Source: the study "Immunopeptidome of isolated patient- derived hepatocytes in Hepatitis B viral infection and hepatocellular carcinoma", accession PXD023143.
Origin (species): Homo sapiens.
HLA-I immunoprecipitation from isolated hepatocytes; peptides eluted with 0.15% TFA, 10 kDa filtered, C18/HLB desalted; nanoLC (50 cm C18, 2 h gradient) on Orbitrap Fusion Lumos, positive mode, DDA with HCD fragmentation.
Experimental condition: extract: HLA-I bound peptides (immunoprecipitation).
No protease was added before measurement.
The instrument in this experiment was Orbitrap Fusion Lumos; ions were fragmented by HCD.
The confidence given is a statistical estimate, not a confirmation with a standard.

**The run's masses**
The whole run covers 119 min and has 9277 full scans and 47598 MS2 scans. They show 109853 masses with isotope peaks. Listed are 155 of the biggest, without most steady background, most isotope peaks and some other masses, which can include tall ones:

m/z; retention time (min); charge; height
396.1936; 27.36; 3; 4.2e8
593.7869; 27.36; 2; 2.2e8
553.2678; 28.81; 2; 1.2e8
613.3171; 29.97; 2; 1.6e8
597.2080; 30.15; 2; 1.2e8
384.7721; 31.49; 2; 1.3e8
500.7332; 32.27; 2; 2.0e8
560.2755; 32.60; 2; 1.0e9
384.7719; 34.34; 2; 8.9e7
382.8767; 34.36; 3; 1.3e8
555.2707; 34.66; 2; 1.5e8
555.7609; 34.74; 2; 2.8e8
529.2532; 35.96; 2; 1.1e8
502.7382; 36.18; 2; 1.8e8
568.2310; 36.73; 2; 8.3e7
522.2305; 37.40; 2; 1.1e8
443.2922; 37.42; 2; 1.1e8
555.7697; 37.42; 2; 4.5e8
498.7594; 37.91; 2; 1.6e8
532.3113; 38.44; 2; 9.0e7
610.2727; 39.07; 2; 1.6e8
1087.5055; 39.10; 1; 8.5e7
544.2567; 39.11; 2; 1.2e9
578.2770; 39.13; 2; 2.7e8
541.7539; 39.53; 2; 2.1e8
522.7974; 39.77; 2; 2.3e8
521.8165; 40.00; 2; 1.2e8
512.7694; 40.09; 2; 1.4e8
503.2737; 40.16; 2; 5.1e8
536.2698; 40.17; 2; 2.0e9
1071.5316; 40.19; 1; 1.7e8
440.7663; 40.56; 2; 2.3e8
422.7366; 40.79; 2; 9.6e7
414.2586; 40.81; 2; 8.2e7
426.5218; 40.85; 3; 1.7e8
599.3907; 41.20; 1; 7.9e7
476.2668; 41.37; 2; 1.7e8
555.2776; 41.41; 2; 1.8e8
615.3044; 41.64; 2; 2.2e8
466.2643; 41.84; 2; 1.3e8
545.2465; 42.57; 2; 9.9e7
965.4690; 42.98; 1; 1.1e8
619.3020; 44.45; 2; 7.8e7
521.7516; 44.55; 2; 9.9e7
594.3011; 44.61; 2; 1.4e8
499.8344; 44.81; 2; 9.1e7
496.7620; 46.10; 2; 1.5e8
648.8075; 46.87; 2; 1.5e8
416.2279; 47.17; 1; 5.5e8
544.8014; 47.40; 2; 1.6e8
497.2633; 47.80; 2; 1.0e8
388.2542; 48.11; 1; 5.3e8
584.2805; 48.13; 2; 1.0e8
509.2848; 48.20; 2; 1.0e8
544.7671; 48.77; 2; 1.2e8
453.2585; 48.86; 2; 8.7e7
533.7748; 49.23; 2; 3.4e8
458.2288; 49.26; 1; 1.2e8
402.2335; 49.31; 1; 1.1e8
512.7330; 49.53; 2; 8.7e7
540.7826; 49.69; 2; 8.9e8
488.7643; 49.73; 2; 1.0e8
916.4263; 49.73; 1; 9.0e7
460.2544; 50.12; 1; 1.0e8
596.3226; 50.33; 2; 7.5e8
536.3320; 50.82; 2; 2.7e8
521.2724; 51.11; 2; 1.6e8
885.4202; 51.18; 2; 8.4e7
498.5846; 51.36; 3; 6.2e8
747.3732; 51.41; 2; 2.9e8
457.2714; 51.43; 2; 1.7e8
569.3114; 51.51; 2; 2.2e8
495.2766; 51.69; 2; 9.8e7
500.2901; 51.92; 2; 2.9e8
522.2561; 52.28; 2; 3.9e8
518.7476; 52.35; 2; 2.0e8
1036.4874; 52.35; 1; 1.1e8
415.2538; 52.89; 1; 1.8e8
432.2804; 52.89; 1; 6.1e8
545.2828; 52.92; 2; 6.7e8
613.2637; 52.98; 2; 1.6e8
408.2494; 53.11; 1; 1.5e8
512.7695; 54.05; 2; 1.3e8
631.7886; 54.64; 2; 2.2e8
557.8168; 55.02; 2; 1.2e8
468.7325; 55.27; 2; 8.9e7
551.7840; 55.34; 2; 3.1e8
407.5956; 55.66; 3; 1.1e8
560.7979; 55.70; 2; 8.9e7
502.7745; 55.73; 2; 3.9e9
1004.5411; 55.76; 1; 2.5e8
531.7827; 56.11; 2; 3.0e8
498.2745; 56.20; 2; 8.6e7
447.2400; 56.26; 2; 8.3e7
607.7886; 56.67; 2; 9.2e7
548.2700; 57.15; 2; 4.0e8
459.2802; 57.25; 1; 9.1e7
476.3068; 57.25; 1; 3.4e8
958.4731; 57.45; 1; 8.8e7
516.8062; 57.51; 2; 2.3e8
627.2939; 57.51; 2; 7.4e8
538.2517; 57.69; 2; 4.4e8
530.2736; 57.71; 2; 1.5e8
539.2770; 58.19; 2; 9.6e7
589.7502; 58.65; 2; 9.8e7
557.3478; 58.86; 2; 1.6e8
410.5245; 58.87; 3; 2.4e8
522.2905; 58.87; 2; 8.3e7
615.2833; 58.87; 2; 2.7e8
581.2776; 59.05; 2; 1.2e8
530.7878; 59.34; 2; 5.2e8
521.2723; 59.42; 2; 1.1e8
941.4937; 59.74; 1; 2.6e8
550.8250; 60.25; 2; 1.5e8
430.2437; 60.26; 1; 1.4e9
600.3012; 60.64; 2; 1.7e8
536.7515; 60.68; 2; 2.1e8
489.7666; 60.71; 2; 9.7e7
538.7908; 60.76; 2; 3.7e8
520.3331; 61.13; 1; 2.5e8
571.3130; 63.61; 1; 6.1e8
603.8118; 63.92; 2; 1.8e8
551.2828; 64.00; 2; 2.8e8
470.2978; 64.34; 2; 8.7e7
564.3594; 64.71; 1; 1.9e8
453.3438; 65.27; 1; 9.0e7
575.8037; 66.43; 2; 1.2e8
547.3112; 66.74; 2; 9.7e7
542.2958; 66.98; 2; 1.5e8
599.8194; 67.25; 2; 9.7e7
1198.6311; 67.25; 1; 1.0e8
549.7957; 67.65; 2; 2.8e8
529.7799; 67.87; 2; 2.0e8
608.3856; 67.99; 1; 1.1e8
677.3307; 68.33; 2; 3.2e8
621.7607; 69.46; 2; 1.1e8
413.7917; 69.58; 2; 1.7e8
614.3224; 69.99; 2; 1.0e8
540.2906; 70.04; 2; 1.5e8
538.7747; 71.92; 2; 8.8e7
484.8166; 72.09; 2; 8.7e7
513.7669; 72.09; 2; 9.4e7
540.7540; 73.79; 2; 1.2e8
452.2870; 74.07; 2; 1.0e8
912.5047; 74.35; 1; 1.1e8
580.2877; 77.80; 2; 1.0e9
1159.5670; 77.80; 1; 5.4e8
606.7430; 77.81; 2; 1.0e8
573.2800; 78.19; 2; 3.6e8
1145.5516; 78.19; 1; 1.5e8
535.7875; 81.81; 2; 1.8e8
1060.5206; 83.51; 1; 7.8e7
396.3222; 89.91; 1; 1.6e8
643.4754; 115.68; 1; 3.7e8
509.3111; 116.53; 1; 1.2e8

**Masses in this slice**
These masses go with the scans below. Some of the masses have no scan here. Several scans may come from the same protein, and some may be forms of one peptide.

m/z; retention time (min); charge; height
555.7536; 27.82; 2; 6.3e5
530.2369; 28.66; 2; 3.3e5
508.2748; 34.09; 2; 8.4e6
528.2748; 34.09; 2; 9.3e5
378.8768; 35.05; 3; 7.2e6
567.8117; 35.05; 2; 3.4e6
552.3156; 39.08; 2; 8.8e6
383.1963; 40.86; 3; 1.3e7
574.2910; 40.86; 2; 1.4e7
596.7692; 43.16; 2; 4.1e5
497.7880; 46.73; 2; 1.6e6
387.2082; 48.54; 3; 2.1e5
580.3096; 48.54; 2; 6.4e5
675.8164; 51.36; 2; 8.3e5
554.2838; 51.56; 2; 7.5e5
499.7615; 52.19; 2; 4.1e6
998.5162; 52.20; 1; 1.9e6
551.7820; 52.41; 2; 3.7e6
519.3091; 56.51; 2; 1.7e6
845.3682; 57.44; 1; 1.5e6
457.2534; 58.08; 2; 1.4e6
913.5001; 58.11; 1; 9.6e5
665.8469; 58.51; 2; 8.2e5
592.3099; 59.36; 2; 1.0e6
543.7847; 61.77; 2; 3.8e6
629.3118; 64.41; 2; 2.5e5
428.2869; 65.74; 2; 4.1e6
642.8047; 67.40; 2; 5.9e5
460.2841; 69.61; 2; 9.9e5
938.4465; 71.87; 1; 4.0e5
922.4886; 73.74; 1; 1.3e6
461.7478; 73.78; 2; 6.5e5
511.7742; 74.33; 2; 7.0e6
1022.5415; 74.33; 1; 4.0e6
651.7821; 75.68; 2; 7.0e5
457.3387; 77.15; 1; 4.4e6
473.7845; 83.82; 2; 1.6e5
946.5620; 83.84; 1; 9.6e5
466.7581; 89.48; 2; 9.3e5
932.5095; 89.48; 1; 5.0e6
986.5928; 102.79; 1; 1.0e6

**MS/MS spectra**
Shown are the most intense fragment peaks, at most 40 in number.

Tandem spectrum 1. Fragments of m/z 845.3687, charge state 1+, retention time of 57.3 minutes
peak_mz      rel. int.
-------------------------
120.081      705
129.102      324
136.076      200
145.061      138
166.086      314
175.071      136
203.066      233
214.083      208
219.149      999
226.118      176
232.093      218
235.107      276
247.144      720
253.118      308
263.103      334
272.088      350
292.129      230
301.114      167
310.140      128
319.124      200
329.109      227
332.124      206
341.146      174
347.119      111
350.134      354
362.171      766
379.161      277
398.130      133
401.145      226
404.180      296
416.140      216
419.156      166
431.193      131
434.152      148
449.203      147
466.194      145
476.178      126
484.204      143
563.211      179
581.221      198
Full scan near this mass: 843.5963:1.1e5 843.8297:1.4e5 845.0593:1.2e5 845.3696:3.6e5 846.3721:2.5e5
Labelled peaks: 166.09: y1; 253.12: y2; 310.14: y3; 484.20: y5; 247.14: b2; 362.17: b3; 449.20: b4; 235.11: y2-H2O; 292.13: y3-H2O; 379.16: y4-H2O; 466.19: y5-H2O; 581.22: y6-H2O; 431.19: b4-H2O; 219.15: a2; 145.06: internal-SG; 175.07: internal-SS; 203.07: internal-DS; 214.08: internal-SSG-H2O; 232.09: internal-SSG; 263.10: internal-FD; 319.12: internal-SSGS; 332.12: internal-FDS-H2O; 347.12: internal-DSSG; 350.13: internal-FDS; 120.08: imm. F
Candidate peptides:
  VFDSSGSF, probability 0.98

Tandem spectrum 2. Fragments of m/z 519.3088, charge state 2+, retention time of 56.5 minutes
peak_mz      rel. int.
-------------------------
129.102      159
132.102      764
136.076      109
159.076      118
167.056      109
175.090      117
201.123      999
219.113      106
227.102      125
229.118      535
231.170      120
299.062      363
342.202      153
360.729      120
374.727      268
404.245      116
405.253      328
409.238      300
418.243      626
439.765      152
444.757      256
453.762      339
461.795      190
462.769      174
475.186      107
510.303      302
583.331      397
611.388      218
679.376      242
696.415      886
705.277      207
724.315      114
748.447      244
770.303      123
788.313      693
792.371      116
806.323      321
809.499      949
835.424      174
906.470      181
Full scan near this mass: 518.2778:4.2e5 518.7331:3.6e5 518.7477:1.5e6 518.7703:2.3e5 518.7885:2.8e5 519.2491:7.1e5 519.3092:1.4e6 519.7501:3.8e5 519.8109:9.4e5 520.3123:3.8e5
Labelled peaks: 132.10: y1; 583.33: y5; 696.42: y6; 809.50: y7; 405.25: y7²⁺; 461.80: y8²⁺; 229.12: b2; 342.20: b3; 611.39: b5; 748.45: b6; 374.73: b6²⁺; 418.24: b7²⁺; 453.76: b8²⁺; 409.24: b7-H2O²⁺; 444.76: b8-H2O²⁺; 201.12: a2; 510.30: p-H2O²⁺; 159.08: internal-SA
Candidate peptides:
  DLLLRHSAL, probability 0.99

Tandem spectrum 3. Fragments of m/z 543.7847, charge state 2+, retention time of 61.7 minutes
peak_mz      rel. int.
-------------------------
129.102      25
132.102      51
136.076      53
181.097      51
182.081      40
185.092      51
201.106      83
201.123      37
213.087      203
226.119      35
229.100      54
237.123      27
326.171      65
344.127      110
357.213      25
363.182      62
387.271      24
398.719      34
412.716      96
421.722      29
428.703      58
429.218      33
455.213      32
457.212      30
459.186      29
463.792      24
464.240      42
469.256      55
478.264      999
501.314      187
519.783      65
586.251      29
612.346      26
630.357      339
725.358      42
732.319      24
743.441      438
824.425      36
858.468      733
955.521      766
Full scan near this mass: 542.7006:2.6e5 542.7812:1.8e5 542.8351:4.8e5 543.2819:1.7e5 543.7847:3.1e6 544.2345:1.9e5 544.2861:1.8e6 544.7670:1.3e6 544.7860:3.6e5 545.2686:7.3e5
Labelled peaks: 132.10: y1; 387.27: y3; 501.31: y4; 630.36: y5; 743.44: y6; 858.47: y7; 955.52: y8; 478.26: y8²⁺; 229.10: b2; 344.13: b3; 457.21: b4; 586.25: b5; 428.70: b7²⁺; 612.35: y5-H2O; 469.26: y8-H2O²⁺; 201.11: a2; 429.22: a4; 185.09: internal-PD-CO; 213.09: internal-PD; 326.17: internal-PDL; 455.21: internal-PDLE; 725.36: internal-PDLENR
Candidate peptides:
  MPDLENRVL, probability 0.99

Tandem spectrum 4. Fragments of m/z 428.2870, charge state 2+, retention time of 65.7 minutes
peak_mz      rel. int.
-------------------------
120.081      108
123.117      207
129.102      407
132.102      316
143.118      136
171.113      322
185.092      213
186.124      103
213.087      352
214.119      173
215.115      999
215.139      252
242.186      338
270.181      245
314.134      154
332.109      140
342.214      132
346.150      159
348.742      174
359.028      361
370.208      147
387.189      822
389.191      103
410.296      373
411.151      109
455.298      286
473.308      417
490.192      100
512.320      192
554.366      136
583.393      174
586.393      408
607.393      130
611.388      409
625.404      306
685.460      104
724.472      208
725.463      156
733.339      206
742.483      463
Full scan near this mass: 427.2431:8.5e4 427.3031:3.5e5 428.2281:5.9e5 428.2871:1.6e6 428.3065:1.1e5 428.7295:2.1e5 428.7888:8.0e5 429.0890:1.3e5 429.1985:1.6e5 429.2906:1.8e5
Labelled peaks: 132.10: y1; 473.31: y4; 586.39: y5; 685.46: y6; 742.48: y7; 171.11: b2; 270.18: b3; 625.40: b6; 724.47: b7; 455.30: y4-H2O; 725.46: y7-NH3; 607.39: b6-H2O; 143.12: a2; 242.19: a3; 342.21: internal-KNV
Candidate peptides:
  LGVLKNVL, probability 0.99

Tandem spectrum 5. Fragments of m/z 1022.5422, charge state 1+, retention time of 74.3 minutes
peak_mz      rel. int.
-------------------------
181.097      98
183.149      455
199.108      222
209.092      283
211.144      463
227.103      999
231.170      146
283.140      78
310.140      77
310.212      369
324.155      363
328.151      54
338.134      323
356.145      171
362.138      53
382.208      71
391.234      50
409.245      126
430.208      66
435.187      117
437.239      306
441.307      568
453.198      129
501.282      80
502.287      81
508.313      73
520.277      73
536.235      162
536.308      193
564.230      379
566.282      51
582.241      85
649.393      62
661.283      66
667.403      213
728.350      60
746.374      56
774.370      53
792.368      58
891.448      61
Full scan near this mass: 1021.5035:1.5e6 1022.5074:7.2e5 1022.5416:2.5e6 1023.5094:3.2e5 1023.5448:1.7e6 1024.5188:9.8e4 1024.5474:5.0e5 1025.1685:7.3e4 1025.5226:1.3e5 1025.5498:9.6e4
Labelled peaks: 231.17: y2; 441.31: y4; 667.40: y6; 227.10: b2; 356.15: b3; 453.20: b4; 582.24: b5; 891.45: b8; 649.39: y6-H2O; 435.19: b4-H2O; 564.23: b5-H2O; 661.28: b6-H2O; 774.37: b7-H2O; 199.11: a2; 328.15: a3; 183.15: internal-PI-CO; 211.14: internal-PI; 310.21: internal-PIV; 324.16: internal-PEP; 437.24: internal-PEPI; 536.31: internal-PEPIV
Candidate peptides:
  EPEPEPIVL, probability 0.99

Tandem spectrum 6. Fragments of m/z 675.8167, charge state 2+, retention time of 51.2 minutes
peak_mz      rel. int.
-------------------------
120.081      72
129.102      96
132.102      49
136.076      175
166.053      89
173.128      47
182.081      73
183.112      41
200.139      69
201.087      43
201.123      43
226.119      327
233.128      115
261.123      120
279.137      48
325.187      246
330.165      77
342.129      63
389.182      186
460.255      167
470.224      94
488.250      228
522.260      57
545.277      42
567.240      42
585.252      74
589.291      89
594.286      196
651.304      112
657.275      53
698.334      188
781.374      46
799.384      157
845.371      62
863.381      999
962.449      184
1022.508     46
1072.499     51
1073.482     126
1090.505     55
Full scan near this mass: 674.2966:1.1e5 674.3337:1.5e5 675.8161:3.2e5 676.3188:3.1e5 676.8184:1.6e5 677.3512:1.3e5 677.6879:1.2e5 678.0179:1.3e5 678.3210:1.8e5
Labelled peaks: 166.05: y1; 279.14: y2; 522.26: y4; 651.30: y5; 863.38: y7; 962.45: y8; 1090.51: y9; 594.29: y10²⁺; 261.12: b2; 389.18: b3; 488.25: b4; 1072.50: b9; 330.17: y3-CH4SO; 799.38: y7-CH4SO; 845.37: y7-H2O; 1073.48: y9-NH3; 233.13: a2; 460.26: a4; 226.12: internal-PQ; 325.19: internal-PQV; 342.13: internal-PDE; 470.22: internal-PDEK; 585.25: internal-PDEKD; 698.33: internal-PDEKDL; 136.08: imm. Y
Candidate peptides:
  YPQVPDEKDLM[Oxidation], probability 0.99

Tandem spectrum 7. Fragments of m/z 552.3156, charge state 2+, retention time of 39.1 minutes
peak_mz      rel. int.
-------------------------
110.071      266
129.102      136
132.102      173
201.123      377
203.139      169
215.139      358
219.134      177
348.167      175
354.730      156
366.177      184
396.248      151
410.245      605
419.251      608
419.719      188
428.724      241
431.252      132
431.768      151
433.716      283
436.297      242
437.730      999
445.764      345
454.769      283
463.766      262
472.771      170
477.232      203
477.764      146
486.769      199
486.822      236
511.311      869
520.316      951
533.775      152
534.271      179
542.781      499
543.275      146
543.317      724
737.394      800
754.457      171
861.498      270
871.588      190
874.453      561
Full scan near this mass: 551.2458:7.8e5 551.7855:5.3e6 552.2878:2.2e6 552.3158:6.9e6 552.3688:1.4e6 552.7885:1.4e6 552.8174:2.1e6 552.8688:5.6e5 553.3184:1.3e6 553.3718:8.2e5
Labelled peaks: 132.10: y1; 203.14: y2; 861.50: y7; 431.25: y7²⁺; 754.46: b6; 486.77: b8²⁺; 477.76: b8-H2O²⁺; 215.14: a2; 520.32: p-CH4SO²⁺
Candidate peptides:
  EIKRNIM[Oxidation]AL, probability 0.99

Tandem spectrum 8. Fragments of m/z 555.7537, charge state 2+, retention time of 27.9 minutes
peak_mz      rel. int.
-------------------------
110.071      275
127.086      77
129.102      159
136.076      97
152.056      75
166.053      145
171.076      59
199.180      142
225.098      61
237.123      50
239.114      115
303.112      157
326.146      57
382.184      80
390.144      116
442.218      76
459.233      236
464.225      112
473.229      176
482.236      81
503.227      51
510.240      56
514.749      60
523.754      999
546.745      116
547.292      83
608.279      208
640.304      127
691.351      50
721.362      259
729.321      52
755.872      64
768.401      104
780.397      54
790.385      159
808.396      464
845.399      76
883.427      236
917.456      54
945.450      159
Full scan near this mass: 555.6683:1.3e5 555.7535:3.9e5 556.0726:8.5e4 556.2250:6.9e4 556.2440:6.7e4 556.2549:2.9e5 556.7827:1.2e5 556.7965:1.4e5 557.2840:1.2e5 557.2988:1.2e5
Labelled peaks: 166.05: y1; 303.11: y2; 390.14: y3; 503.23: y4; 729.32: y6; 382.18: b3; 608.28: b5; 721.36: b6; 808.40: b7; 945.45: b8; 473.23: b8²⁺; 239.11: y2-CH4SO; 326.15: y3-CH4SO; 790.39: b7-H2O; 464.23: b8-H2O²⁺; 780.40: a7; 917.46: a8; 523.75: p-CH4SO²⁺; 546.75: p-H2O²⁺; 225.10: internal-SH; 110.07: imm. H
Candidate peptides:
  [Gln->pyro-Glu]-QRNPEISHM[Oxidation], probability 0.99

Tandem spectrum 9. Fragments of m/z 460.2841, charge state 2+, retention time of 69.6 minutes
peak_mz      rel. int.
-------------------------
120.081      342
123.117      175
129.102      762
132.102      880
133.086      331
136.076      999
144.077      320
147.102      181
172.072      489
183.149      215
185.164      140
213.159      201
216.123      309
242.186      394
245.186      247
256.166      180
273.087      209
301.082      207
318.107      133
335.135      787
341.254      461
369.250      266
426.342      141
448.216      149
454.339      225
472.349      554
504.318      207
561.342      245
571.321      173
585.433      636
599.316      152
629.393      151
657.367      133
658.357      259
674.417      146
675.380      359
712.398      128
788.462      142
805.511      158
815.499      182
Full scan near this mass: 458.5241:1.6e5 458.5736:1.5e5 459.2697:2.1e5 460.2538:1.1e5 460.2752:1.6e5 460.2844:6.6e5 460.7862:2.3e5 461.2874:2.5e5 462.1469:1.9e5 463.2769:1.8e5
Labelled peaks: 132.10: y1; 245.19: y2; 472.35: y4; 585.43: y5; 805.51: y7; 172.07: b2; 335.14: b3; 448.22: b4; 675.38: b6; 788.46: b7; 454.34: y4-H2O; 318.11: b3-NH3; 657.37: b6-H2O; 658.36: b6-NH3; 144.08: a2; 185.16: internal-VL-CO; 213.16: internal-VL; 242.19: internal-IK; 341.25: internal-IKV; 504.32: internal-YIKV; 136.08: imm. Y
Candidate peptides:
  NGYIKVLL, probability 0.99

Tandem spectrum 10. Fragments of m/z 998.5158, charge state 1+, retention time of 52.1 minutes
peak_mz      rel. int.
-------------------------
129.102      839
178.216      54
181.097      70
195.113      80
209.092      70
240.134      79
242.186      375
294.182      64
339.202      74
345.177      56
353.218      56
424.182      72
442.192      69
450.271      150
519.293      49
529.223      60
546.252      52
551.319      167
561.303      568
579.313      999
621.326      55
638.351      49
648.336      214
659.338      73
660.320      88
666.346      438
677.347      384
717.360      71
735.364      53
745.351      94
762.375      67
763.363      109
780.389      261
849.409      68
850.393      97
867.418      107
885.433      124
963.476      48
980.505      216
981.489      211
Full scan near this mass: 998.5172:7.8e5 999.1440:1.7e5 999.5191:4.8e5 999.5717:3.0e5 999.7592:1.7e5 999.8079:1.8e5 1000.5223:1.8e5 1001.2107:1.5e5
Labelled peaks: 677.35: y6; 209.09: b2; 450.27: b4; 579.31: b5; 666.35: b6; 780.39: b7; 867.42: b8; 659.34: y6-H2O; 660.32: y6-NH3; 561.30: b5-H2O; 648.34: b6-H2O; 762.38: b7-H2O; 763.36: b7-NH3; 849.41: b8-H2O; 850.39: b8-NH3; 181.10: a2; 294.18: a3; 551.32: a5; 638.35: a6; 980.51: p-H2O; 981.49: p-NH3; 242.19: internal-IK; 345.18: internal-KES
Candidate peptides:
  [Gln->pyro-Glu]-QPIKESNSL, probability 0.99

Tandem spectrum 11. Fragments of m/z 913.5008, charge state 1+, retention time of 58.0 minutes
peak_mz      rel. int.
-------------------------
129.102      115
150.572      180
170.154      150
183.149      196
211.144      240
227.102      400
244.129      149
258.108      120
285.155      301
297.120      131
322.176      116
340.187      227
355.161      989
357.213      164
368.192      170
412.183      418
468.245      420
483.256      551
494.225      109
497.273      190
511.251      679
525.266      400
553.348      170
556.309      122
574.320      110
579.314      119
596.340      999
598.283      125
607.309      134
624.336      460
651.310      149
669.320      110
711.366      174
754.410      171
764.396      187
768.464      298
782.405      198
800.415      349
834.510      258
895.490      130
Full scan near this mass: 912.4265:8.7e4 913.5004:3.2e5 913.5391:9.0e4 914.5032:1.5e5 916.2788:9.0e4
Labelled peaks: 574.32: y6; 800.42: y8; 211.14: b2; 340.19: b3; 468.25: b4; 525.27: b5; 624.34: b6; 711.37: b7; 782.41: b8; 556.31: y6-H2O; 607.31: b6-NH3; 764.40: b8-H2O; 183.15: a2; 497.27: a5; 596.34: a6; 754.41: a8; 895.49: p-H2O; 244.13: internal-GVS; 285.16: internal-QGV; 355.16: internal-PEQ; 412.18: internal-PEQG; 511.25: internal-PEQGV; 598.28: internal-PEQGVS
Candidate peptides:
  LPEQGVSAL, probability 0.99

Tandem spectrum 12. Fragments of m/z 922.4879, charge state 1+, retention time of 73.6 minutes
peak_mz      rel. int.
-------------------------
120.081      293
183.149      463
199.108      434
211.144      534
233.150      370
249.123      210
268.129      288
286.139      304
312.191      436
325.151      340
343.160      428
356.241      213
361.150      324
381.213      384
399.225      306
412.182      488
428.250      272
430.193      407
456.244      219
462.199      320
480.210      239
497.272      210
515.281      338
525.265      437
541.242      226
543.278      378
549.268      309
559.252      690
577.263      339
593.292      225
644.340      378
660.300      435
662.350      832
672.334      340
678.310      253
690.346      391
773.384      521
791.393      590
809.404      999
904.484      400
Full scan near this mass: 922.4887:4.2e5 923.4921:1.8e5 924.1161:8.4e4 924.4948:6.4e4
Labelled peaks: 233.15: y2; 809.40: y8; 211.14: b2; 312.19: b3; 399.23: b4; 456.24: b5; 543.28: b6; 690.35: b7; 791.39: b8; 593.29: y6-H2O; 381.21: b4-H2O; 525.27: b6-H2O; 672.33: b7-H2O; 773.38: b8-H2O; 183.15: a2; 428.25: a5; 515.28: a6; 662.35: a7; 904.48: p-H2O; 199.11: internal-PT; 249.12: internal-FT; 268.13: internal-PTS-H2O; 286.14: internal-PTS; 343.16: internal-PTSG; 430.19: internal-PTSGS; 577.26: internal-PTSGSF; 120.08: imm. F
Candidate peptides:
  LPTSGSFTL, probability 0.99

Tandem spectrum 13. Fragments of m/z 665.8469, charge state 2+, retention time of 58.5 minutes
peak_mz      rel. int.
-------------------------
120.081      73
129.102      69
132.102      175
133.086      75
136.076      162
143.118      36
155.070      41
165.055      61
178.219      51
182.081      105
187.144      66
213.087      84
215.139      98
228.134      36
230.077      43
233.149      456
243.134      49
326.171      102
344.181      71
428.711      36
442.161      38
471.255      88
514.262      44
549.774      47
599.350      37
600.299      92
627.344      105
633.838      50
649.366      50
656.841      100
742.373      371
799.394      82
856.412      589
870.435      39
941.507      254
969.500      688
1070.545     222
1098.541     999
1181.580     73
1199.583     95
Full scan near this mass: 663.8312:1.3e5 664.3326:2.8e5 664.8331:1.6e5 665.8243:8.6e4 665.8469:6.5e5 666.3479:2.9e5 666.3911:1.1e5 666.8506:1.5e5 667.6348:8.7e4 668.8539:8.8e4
Labelled peaks: 132.10: y1; 233.15: y2; 514.26: b4; 627.34: b5; 742.37: b6; 799.39: b7; 856.41: b8; 428.71: b8²⁺; 969.50: b9; 1098.54: b10; 549.77: b10²⁺; 1199.58: b11; 600.30: b11²⁺; 215.14: y2-H2O; 344.18: y3-H2O; 1181.58: b11-H2O; 599.35: a5; 941.51: a9; 1070.55: a10; 656.84: p-H2O²⁺; 228.13: internal-GGL; 230.08: internal-DGG; 243.13: internal-EI
Candidate peptides:
  VEREIDGGLETL, probability 0.99

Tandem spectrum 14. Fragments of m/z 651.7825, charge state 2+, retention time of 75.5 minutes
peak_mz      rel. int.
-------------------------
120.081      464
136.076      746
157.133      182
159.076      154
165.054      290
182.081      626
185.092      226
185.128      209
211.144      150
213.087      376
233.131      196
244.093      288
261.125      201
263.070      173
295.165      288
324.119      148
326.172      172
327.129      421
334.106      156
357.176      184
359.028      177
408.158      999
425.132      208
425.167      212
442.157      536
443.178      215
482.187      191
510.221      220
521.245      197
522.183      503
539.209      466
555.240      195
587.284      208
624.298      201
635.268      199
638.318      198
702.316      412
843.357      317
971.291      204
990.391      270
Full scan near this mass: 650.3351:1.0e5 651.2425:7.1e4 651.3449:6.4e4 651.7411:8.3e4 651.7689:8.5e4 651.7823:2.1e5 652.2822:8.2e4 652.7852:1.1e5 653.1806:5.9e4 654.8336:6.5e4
Labelled peaks: 182.08: y1; 295.17: y2; 702.32: y5; 213.09: b2; 443.18: b4; 638.32: y5-CH4SO; 324.12: b3-H2O; 425.17: b4-H2O; 482.19: b5-H2O; 843.36: b8-H2O; 990.39: b9-H2O; 185.09: a2; 357.18: internal-TGTP; 408.16: internal-PYM[Oxidation]; 521.25: internal-PYM[Oxidation]L; 136.08: imm. Y
Candidate peptides:
  [Gln->pyro-Glu]-QTETGTPYM[Oxidation]LY, probability 0.99

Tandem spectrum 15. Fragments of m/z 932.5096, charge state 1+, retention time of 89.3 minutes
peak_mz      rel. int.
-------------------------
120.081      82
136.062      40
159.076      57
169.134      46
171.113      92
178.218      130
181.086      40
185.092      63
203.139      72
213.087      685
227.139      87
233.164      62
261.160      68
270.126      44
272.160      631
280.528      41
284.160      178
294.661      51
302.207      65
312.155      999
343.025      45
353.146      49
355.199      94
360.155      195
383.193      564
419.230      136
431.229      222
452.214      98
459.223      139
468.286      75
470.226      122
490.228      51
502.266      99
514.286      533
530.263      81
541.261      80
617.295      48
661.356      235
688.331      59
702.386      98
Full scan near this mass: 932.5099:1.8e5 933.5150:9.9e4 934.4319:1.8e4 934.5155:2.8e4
Labelled peaks: 203.14: y2; 302.21: y3; 514.29: y5; 661.36: y6; 159.08: b2; 272.16: b3; 419.23: b4; 312.16: internal-PDV; 360.16: internal-FPD; 383.19: internal-PDVA; 459.22: internal-FPDV; 120.08: imm. F
Candidate peptides:
  SAIFPDVAL, probability 0.98

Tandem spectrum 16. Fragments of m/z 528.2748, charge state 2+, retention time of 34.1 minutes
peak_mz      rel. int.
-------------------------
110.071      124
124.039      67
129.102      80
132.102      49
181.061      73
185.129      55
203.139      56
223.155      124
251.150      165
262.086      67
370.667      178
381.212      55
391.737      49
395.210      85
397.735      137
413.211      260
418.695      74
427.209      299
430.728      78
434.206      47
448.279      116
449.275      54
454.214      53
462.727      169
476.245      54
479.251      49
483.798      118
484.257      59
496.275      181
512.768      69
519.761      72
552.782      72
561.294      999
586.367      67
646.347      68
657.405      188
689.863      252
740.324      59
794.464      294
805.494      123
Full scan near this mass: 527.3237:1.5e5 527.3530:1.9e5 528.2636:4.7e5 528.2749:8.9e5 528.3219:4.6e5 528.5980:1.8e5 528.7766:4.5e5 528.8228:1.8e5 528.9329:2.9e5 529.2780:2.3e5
Labelled peaks: 132.10: y1; 203.14: y2; 586.37: y5; 657.41: y6; 794.46: y7; 397.74: y7²⁺; 262.09: b2; 740.32: b6; 370.67: b6²⁺; 427.21: b7²⁺; 462.73: b8²⁺; 185.13: y2-H2O; 418.70: b7-NH3²⁺; 454.21: b8-NH3²⁺; 496.28: p-CH4SO²⁺; 519.76: p-NH3²⁺; 479.25: internal-HARN; 110.07: imm. H
Candidate peptides:
  NM[Oxidation]HARNLAI, probability 0.50
  NM[Oxidation]HARNLAL, probability 0.50
The sequence fits with Ile and with Leu.

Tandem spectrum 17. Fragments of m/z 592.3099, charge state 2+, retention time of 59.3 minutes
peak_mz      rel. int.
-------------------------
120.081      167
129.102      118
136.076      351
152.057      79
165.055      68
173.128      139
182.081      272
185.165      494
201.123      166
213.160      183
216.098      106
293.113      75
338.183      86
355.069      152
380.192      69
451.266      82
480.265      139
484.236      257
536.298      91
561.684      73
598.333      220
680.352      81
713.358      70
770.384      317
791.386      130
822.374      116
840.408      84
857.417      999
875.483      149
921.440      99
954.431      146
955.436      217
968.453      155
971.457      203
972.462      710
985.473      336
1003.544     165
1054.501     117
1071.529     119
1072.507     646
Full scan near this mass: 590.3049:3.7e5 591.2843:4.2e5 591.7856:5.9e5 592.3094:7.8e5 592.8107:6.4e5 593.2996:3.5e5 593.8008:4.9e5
Labelled peaks: 182.08: y1; 971.46: y7; 213.16: b2; 293.11: y2-NH3; 954.43: y7-NH3; 185.17: a2; 136.08: imm. Y
Candidate peptides:
  LVDLRNYQY, probability 0.90

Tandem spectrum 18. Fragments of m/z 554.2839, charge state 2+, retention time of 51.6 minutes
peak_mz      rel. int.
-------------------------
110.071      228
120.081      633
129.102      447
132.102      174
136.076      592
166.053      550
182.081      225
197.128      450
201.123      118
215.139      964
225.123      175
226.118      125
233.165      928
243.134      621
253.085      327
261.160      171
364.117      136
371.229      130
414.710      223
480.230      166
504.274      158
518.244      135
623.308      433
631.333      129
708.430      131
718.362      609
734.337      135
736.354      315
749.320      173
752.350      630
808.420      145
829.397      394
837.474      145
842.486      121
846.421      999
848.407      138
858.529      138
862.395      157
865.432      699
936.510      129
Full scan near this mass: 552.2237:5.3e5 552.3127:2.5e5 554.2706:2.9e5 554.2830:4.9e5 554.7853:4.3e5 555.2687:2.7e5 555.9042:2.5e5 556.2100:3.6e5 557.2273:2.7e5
Labelled peaks: 166.05: y1; 253.09: y2; 623.31: y5; 752.35: y6; 865.43: y7; 243.13: b2; 364.12: y3-H2O; 734.34: y6-H2O; 848.41: y7-NH3; 225.12: b2-H2O; 708.43: b6-H2O; 837.47: b7-H2O; 215.14: a2; 371.23: internal-LEK
Candidate peptides:
  ELLEKIESM[Oxidation], probability 0.98

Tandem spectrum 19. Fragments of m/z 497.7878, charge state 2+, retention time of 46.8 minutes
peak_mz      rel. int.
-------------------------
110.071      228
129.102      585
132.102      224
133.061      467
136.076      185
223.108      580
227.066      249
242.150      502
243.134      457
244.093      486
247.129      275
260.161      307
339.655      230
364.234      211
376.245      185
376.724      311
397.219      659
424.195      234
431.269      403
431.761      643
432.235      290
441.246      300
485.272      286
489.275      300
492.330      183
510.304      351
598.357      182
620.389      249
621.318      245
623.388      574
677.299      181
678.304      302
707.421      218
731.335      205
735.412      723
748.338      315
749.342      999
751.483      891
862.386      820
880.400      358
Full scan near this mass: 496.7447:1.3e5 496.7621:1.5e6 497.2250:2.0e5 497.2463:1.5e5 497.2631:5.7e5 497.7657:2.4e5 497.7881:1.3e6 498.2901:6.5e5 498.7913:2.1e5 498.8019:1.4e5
Labelled peaks: 132.10: y1; 260.16: y2; 397.22: y3; 510.30: y4; 623.39: y5; 751.48: y6; 376.25: y6²⁺; 244.09: b2; 485.27: b4; 598.36: b5; 735.41: b6; 242.15: y2-H2O; 243.13: y2-NH3; 431.76: y7-NH3²⁺; 227.07: b2-NH3; 707.42: a6; 489.28: p-NH3²⁺; 364.23: internal-LLH; 492.33: internal-KLLH; 110.07: imm. H
Candidate peptides:
  DQKLLHQL, probability 0.99

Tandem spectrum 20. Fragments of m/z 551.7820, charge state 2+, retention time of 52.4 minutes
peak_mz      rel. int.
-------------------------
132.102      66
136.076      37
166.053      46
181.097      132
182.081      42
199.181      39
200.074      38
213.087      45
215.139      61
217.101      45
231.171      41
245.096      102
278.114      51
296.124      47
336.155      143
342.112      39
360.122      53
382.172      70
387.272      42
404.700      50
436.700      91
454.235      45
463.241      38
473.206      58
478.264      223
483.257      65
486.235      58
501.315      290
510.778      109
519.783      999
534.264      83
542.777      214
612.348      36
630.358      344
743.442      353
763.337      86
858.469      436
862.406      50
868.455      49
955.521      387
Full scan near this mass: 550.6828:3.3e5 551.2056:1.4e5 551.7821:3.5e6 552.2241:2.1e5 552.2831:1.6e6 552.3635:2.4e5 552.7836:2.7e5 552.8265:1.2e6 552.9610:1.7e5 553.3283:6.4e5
Relative to scan 3, the neutral mass is about 15.99 Da heavier. Shared peaks include that scan's y1, y3, y4, y5, y6, y7, y8 and y8²⁺. Moved by the same mass, divided by the ion's charge: that scan's b2 to 245.10, b3 to 360.12, b4 to 473.21, b7²⁺ to 436.70.
Labelled peaks: 132.10: y1; 231.17: y2; 387.27: y3; 501.32: y4; 630.36: y5; 743.44: y6; 858.47: y7; 955.52: y8; 478.26: y8²⁺; 245.10: b2; 360.12: b3; 473.21: b4; 436.70: b7²⁺; 486.24: b8²⁺; 612.35: y5-H2O; 181.10: b2-CH4SO; 296.12: b3-CH4SO; 342.11: b3-H2O; 217.10: a2; 519.78: p-CH4SO²⁺; 542.78: p-H2O²⁺; 213.09: internal-PD
Candidate peptides:
  M[Oxidation]PDLENRVL, probability 0.99

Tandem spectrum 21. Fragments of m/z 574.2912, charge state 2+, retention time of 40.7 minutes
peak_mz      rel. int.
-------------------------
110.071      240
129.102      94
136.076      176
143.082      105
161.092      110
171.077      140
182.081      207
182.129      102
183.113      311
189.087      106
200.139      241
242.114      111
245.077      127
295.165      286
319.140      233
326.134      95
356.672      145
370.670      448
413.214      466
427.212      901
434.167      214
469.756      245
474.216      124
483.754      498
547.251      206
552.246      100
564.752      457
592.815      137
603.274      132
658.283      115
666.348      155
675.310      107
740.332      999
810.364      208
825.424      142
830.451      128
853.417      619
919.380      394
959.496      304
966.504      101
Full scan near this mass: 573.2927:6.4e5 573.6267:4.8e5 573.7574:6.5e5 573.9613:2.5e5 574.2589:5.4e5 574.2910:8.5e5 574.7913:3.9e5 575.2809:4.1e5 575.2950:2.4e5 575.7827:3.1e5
Labelled peaks: 182.08: y1; 295.17: y2; 830.45: y6; 959.50: y7; 189.09: b2; 603.27: b5; 740.33: b6; 370.67: b6²⁺; 853.42: b7; 427.21: b7²⁺; 966.50: b8; 483.75: b8²⁺; 171.08: b2-H2O; 161.09: a2; 825.42: a7; 110.07: imm. H; 136.08: imm. Y
Candidate peptides:
  STEERHLLY, probability 0.99

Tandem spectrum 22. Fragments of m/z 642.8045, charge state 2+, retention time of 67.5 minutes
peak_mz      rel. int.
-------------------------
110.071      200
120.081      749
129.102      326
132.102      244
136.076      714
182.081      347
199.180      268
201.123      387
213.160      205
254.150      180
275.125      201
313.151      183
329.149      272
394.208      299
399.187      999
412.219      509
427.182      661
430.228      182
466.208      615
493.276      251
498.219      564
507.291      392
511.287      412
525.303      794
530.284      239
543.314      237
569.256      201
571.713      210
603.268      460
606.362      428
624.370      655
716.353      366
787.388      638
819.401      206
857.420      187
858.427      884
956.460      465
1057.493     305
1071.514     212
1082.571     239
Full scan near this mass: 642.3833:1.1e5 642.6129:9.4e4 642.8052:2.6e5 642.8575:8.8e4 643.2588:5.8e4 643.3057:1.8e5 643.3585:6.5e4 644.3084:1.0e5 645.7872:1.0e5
Labelled peaks: 182.08: y1; 329.15: y2; 466.21: y3; 603.27: y4; 716.35: y5; 787.39: y6; 858.43: y7; 427.18: b4; 498.22: b5; 569.26: b6; 819.40: b8; 956.46: b9; 399.19: a4; 275.13: internal-HH; 110.07: imm. H; 120.08: imm. F; 136.08: imm. Y
Candidate peptides:
  [Gln->pyro-Glu]-QSDIAALHHFY, probability 0.99

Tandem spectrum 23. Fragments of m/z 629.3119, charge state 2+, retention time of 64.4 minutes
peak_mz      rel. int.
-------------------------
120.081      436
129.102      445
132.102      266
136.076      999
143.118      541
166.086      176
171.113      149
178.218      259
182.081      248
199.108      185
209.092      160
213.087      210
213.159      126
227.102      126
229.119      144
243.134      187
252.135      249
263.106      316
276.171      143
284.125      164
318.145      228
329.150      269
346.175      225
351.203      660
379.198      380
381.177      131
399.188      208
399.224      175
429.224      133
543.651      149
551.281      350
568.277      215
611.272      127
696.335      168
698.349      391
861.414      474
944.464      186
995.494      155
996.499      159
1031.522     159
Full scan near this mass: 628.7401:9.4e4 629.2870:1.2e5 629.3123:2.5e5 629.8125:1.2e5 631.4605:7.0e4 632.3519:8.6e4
Labelled peaks: 166.09: y1; 551.28: y4; 698.35: y5; 861.41: y6; 1031.52: y8; 227.10: b2; 209.09: b2-H2O; 379.20: b4-H2O; 199.11: a2; 568.28: internal-YFKE; 120.08: imm. F; 136.08: imm. Y
Candidate peptides:
  EPAVYFKEQF, probability 0.99

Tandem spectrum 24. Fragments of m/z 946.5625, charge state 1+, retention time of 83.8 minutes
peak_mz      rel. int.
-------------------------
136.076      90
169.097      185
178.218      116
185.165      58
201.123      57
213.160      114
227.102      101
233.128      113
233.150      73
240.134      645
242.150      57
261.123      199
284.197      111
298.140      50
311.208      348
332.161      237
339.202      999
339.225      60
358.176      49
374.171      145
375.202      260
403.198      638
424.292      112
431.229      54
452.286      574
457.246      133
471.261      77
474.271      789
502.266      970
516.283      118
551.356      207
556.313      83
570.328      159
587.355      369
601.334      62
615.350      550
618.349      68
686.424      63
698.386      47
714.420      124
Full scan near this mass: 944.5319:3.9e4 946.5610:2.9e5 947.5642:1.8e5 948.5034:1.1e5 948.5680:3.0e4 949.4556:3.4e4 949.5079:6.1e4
Labelled peaks: 233.15: y2; 261.12: b2; 332.16: b3; 403.20: b4; 502.27: b5; 615.35: b6; 714.42: b7; 233.13: a2; 375.20: a4; 474.27: a5; 587.36: a6; 686.42: a7; 240.13: internal-PAA; 242.15: internal-AAV; 284.20: internal-AVI; 339.20: internal-PAAV; 452.29: internal-PAAVI; 551.36: internal-PAAVIV; 136.08: imm. Y
Candidate peptides:
  YPAAVIVTL, probability 0.99

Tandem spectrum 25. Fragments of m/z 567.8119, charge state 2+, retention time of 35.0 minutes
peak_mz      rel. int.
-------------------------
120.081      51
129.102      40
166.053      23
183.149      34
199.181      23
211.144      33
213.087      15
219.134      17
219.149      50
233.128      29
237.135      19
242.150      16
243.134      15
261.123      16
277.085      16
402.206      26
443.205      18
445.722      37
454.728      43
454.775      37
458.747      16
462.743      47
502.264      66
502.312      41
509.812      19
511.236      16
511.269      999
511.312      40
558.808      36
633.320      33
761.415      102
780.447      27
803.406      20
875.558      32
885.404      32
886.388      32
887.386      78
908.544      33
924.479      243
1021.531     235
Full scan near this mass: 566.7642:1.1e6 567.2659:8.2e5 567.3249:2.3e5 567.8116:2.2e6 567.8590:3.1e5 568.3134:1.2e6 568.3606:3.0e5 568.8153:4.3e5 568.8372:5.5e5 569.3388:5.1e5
Labelled peaks: 219.13: y2; 633.32: y5; 761.42: y6; 924.48: y7; 462.74: y7²⁺; 1021.53: y8; 511.27: y8²⁺; 211.14: b2; 458.75: b7²⁺; 502.26: b8²⁺; 183.15: a2; 558.81: p-H2O²⁺; 233.13: internal-PY-CO; 261.12: internal-PY; 803.41: internal-PYKREE
Candidate peptides:
  IPYKREESL, probability 0.99

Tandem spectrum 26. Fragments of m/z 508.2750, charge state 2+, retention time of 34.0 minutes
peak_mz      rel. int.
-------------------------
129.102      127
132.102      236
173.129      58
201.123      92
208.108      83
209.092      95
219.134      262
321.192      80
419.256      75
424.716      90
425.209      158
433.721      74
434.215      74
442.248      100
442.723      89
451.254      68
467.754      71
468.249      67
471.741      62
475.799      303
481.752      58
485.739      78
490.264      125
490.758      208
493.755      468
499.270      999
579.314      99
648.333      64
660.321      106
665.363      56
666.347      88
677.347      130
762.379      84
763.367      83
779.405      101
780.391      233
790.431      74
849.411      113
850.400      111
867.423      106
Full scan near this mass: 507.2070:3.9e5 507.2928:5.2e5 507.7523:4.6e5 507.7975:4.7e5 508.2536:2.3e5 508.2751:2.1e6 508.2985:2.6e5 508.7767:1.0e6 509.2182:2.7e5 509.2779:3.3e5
Labelled peaks: 132.10: y1; 219.13: y2; 677.35: y6; 790.43: y7; 442.72: b8²⁺; 201.12: y2-H2O; 660.32: y6-NH3; 208.11: b2-H2O; 209.09: b2-NH3; 321.19: b3-H2O; 579.31: b5-NH3; 665.36: b6-H2O; 666.35: b6-NH3; 779.41: b7-H2O; 780.39: b7-NH3; 867.42: b8-NH3; 433.72: b8-H2O²⁺; 434.22: b8-NH3²⁺; 499.27: p-H2O²⁺
Candidate peptides:
  QPIKESNSL, probability 0.99

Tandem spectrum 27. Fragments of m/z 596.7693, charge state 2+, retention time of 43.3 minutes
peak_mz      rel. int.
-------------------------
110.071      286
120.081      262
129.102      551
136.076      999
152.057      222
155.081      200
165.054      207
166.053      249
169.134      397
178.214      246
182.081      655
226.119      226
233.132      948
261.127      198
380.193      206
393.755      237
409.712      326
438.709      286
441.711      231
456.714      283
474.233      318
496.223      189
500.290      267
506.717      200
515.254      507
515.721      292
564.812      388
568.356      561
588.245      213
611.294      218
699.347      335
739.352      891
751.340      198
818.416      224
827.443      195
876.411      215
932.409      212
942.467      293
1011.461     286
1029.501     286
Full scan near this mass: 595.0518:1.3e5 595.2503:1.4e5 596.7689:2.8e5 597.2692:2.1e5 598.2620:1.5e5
Labelled peaks: 182.08: y1; 932.41: y7; 261.13: b2; 441.71: b7²⁺; 1011.46: b8; 818.42: b7-CH4SO; 233.13: a2; 380.19: internal-ELH; 110.07: imm. H; 136.08: imm. Y
Candidate peptides:
  M[Oxidation]IELHNQEY, probability 0.90
Probable second peptide in the scan: YSDKFRDVY, charge 2, m/z 596.79; its peaks: 699.35: y5; 827.44: y6; 942.47: y7; 1029.50: y8

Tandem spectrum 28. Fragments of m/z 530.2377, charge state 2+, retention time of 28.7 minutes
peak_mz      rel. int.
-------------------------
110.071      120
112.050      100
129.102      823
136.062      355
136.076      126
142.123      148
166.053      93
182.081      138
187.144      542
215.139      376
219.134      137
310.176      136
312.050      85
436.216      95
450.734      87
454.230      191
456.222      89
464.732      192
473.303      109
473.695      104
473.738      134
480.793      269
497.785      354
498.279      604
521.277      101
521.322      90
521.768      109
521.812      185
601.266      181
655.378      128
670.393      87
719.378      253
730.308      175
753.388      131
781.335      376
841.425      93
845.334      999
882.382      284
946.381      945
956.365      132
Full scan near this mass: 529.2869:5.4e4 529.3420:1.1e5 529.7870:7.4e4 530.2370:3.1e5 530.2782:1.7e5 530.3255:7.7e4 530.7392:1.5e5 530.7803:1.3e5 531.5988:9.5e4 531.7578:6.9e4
Labelled peaks: 182.08: y1; 310.18: y2; 454.23: y4; 601.27: y5; 730.31: y6; 845.33: y7; 946.38: y8; 473.70: y8²⁺; 215.14: b2; 436.22: y4-H2O; 781.34: y7-CH4SO; 882.38: y8-CH4SO; 187.14: a2; 136.08: imm. Y
Candidate peptides:
  LTDEM[Oxidation]GSKY, probability 0.99

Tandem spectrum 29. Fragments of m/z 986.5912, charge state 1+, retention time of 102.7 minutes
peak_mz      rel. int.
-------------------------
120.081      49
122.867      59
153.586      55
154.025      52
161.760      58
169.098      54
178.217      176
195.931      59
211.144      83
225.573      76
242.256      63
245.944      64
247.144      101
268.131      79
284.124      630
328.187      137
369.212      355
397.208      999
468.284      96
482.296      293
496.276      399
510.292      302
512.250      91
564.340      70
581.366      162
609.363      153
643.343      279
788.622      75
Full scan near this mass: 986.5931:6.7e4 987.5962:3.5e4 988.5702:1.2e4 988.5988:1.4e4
Labelled peaks: 211.14: b2; 397.21: b4; 510.29: b5; 609.36: b6; 369.21: a4; 482.30: a5; 581.37: a6; 284.12: internal-PAD; 328.19: internal-DIV; 496.28: internal-PADIV; 643.34: internal-PADIVF; 120.08: imm. F
Candidate peptides:
  IPADIVFVL, probability 0.95

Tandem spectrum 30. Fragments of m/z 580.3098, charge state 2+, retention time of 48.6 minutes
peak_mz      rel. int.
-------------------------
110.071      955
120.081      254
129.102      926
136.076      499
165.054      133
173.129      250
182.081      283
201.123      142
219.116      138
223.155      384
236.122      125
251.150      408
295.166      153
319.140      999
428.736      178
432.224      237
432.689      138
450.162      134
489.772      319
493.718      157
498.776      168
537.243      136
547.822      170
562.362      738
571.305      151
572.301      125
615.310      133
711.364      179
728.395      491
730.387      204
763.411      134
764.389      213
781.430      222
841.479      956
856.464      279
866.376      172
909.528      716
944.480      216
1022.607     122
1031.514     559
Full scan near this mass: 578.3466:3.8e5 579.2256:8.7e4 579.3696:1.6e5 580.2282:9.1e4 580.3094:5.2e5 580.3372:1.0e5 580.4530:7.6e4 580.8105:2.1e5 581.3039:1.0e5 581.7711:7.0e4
Labelled peaks: 182.08: y1; 319.14: y2; 432.22: y3; 730.39: y6; 944.48: y8; 1031.51: y9; 615.31: b6; 728.40: b7; 841.48: b8; 489.77: b9²⁺; 711.36: b7-NH3; 571.31: p-H2O²⁺; 223.16: internal-IH-CO; 251.15: internal-IH; 110.07: imm. H; 136.08: imm. Y
Candidate peptides:
  KSDVNAIIHY, probability 0.99

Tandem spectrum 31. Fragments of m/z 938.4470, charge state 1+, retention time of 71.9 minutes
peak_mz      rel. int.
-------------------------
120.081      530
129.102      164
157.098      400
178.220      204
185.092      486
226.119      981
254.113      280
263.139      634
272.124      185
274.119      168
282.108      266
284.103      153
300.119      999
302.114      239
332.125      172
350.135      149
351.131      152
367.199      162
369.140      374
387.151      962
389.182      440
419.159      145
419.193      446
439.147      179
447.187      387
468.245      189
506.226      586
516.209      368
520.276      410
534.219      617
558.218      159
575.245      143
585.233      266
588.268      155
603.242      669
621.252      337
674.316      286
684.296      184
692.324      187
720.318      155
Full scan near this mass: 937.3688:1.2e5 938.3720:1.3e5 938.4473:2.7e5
Labelled peaks: 185.09: b2; 272.12: b3; 387.15: b4; 534.22: b5; 621.25: b6; 720.32: b7; 369.14: b4-H2O; 516.21: b5-H2O; 603.24: b6-H2O; 157.10: a2; 506.23: a5; 692.32: a7; 282.11: internal-PSD-H2O; 300.12: internal-PSD; 332.13: internal-SDF-H2O; 350.14: internal-SDF; 447.19: internal-PSDF; 120.08: imm. F
Candidate peptides:
  SPSDFSVSL, probability 0.99

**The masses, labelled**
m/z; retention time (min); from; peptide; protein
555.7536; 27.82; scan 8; [Gln->pyro-Glu]-QRNPEISHM[Oxidation]; UBQLN1
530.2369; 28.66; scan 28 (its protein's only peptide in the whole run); LTDEM[Oxidation]GSKY; ZNF630 (rests on one peptide)
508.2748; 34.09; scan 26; QPIKESNSL; USP24
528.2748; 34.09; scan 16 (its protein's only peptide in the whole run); NM[Oxidation]HARNLAI (I or L uncertain); ARHGAP30 (or a close relative) (rests on one peptide)
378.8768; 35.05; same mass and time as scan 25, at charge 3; IPYKREESL; USP24
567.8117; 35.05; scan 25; IPYKREESL; USP24
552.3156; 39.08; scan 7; EIKRNIM[Oxidation]AL; OSBPL8
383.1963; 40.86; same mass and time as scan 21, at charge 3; STEERHLLY; ENPP2
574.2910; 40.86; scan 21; STEERHLLY; ENPP2
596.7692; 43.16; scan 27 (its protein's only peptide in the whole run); M[Oxidation]IELHNQEY; CTSL (rests on one peptide)
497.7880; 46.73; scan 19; DQKLLHQL; USP24
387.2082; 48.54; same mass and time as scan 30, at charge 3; KSDVNAIIHY; IFIT1
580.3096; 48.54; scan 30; KSDVNAIIHY; IFIT1
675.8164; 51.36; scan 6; YPQVPDEKDLM[Oxidation]; LRCH4
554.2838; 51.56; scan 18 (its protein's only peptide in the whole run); ELLEKIESM[Oxidation]; GIMAP8 (rests on one peptide)
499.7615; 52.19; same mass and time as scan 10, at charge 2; [Gln->pyro-Glu]-QPIKESNSL; USP24
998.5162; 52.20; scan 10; [Gln->pyro-Glu]-QPIKESNSL; USP24
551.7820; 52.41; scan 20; M[Oxidation]PDLENRVL; IFIT1
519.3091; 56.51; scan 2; DLLLRHSAL; USP24
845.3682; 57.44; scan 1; VFDSSGSF; TRIM3
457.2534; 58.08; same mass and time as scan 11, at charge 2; LPEQGVSAL; TRIM3
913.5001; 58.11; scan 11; LPEQGVSAL; TRIM3
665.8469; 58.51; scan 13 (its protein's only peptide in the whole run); VEREIDGGLETL; ETFB (rests on one peptide)
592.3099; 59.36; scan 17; LVDLRNYQY; ZFYVE16
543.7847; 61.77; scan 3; MPDLENRVL; IFIT1
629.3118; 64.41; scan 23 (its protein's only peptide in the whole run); EPAVYFKEQF; CALR (rests on one peptide)
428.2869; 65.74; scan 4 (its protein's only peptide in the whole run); LGVLKNVL; UNC93B1 (rests on one peptide)
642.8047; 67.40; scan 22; [Gln->pyro-Glu]-QSDIAALHHFY; SMYD2
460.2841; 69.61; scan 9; NGYIKVLL; IFIT1
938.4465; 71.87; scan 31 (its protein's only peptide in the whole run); SPSDFSVSL; NCK2 (rests on one peptide)
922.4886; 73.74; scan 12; LPTSGSFTL; ZFYVE16
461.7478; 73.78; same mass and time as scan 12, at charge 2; LPTSGSFTL; ZFYVE16
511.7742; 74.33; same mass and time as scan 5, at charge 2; EPEPEPIVL; FAM83G
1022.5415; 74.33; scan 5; EPEPEPIVL; FAM83G
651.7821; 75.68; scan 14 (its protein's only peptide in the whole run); [Gln->pyro-Glu]-QTETGTPYM[Oxidation]LY; RRM1 (rests on one peptide)
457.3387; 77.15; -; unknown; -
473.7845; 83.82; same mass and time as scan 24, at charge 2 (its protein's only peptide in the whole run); YPAAVIVTL; PDE1A (rests on one peptide)
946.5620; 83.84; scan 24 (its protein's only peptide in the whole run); YPAAVIVTL; PDE1A (rests on one peptide)
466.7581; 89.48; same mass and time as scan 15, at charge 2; SAIFPDVAL; SMYD2
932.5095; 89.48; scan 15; SAIFPDVAL; SMYD2
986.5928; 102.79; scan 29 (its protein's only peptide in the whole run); IPADIVFVL; DNAJB1 (or a close relative) (rests on one peptide)

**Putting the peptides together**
- Scans 1 and 11: 2 peptides of Tripartite motif-containing protein 3 (TRIM3, O75382). These scans cover residues 68-76 and 695-702 of its 744 residues.
- Scans 2, 10, 19, 25 and 26: 4 peptides of Ubiquitin carboxyl-terminal hydrolase 24 (USP24, Q9UPU5). These scans cover residues 142-150, 1015-1022, 1353-1361 and 2301-2309 of its 2620 residues.
- Scans 3, 9, 20 and 30: 3 peptides of Antiviral innate immune response effector IFIT1 (IFIT1, P09914). These scans cover residues 32-40, 216-223 and 393-402 of its 478 residues.
- Scans 12 and 17: 2 peptides of Zinc finger FYVE domain-containing protein 16 (ZFYVE16, Q7Z3T8). These scans cover residues 959-967 and 1229-1237 of its 1539 residues.
- Scans 15 and 22: 2 peptides of N-lysine methyltransferase SMYD2 (SMYD2, Q9NRG4). These scans cover residues 150-160 and 196-204 of its 433 residues.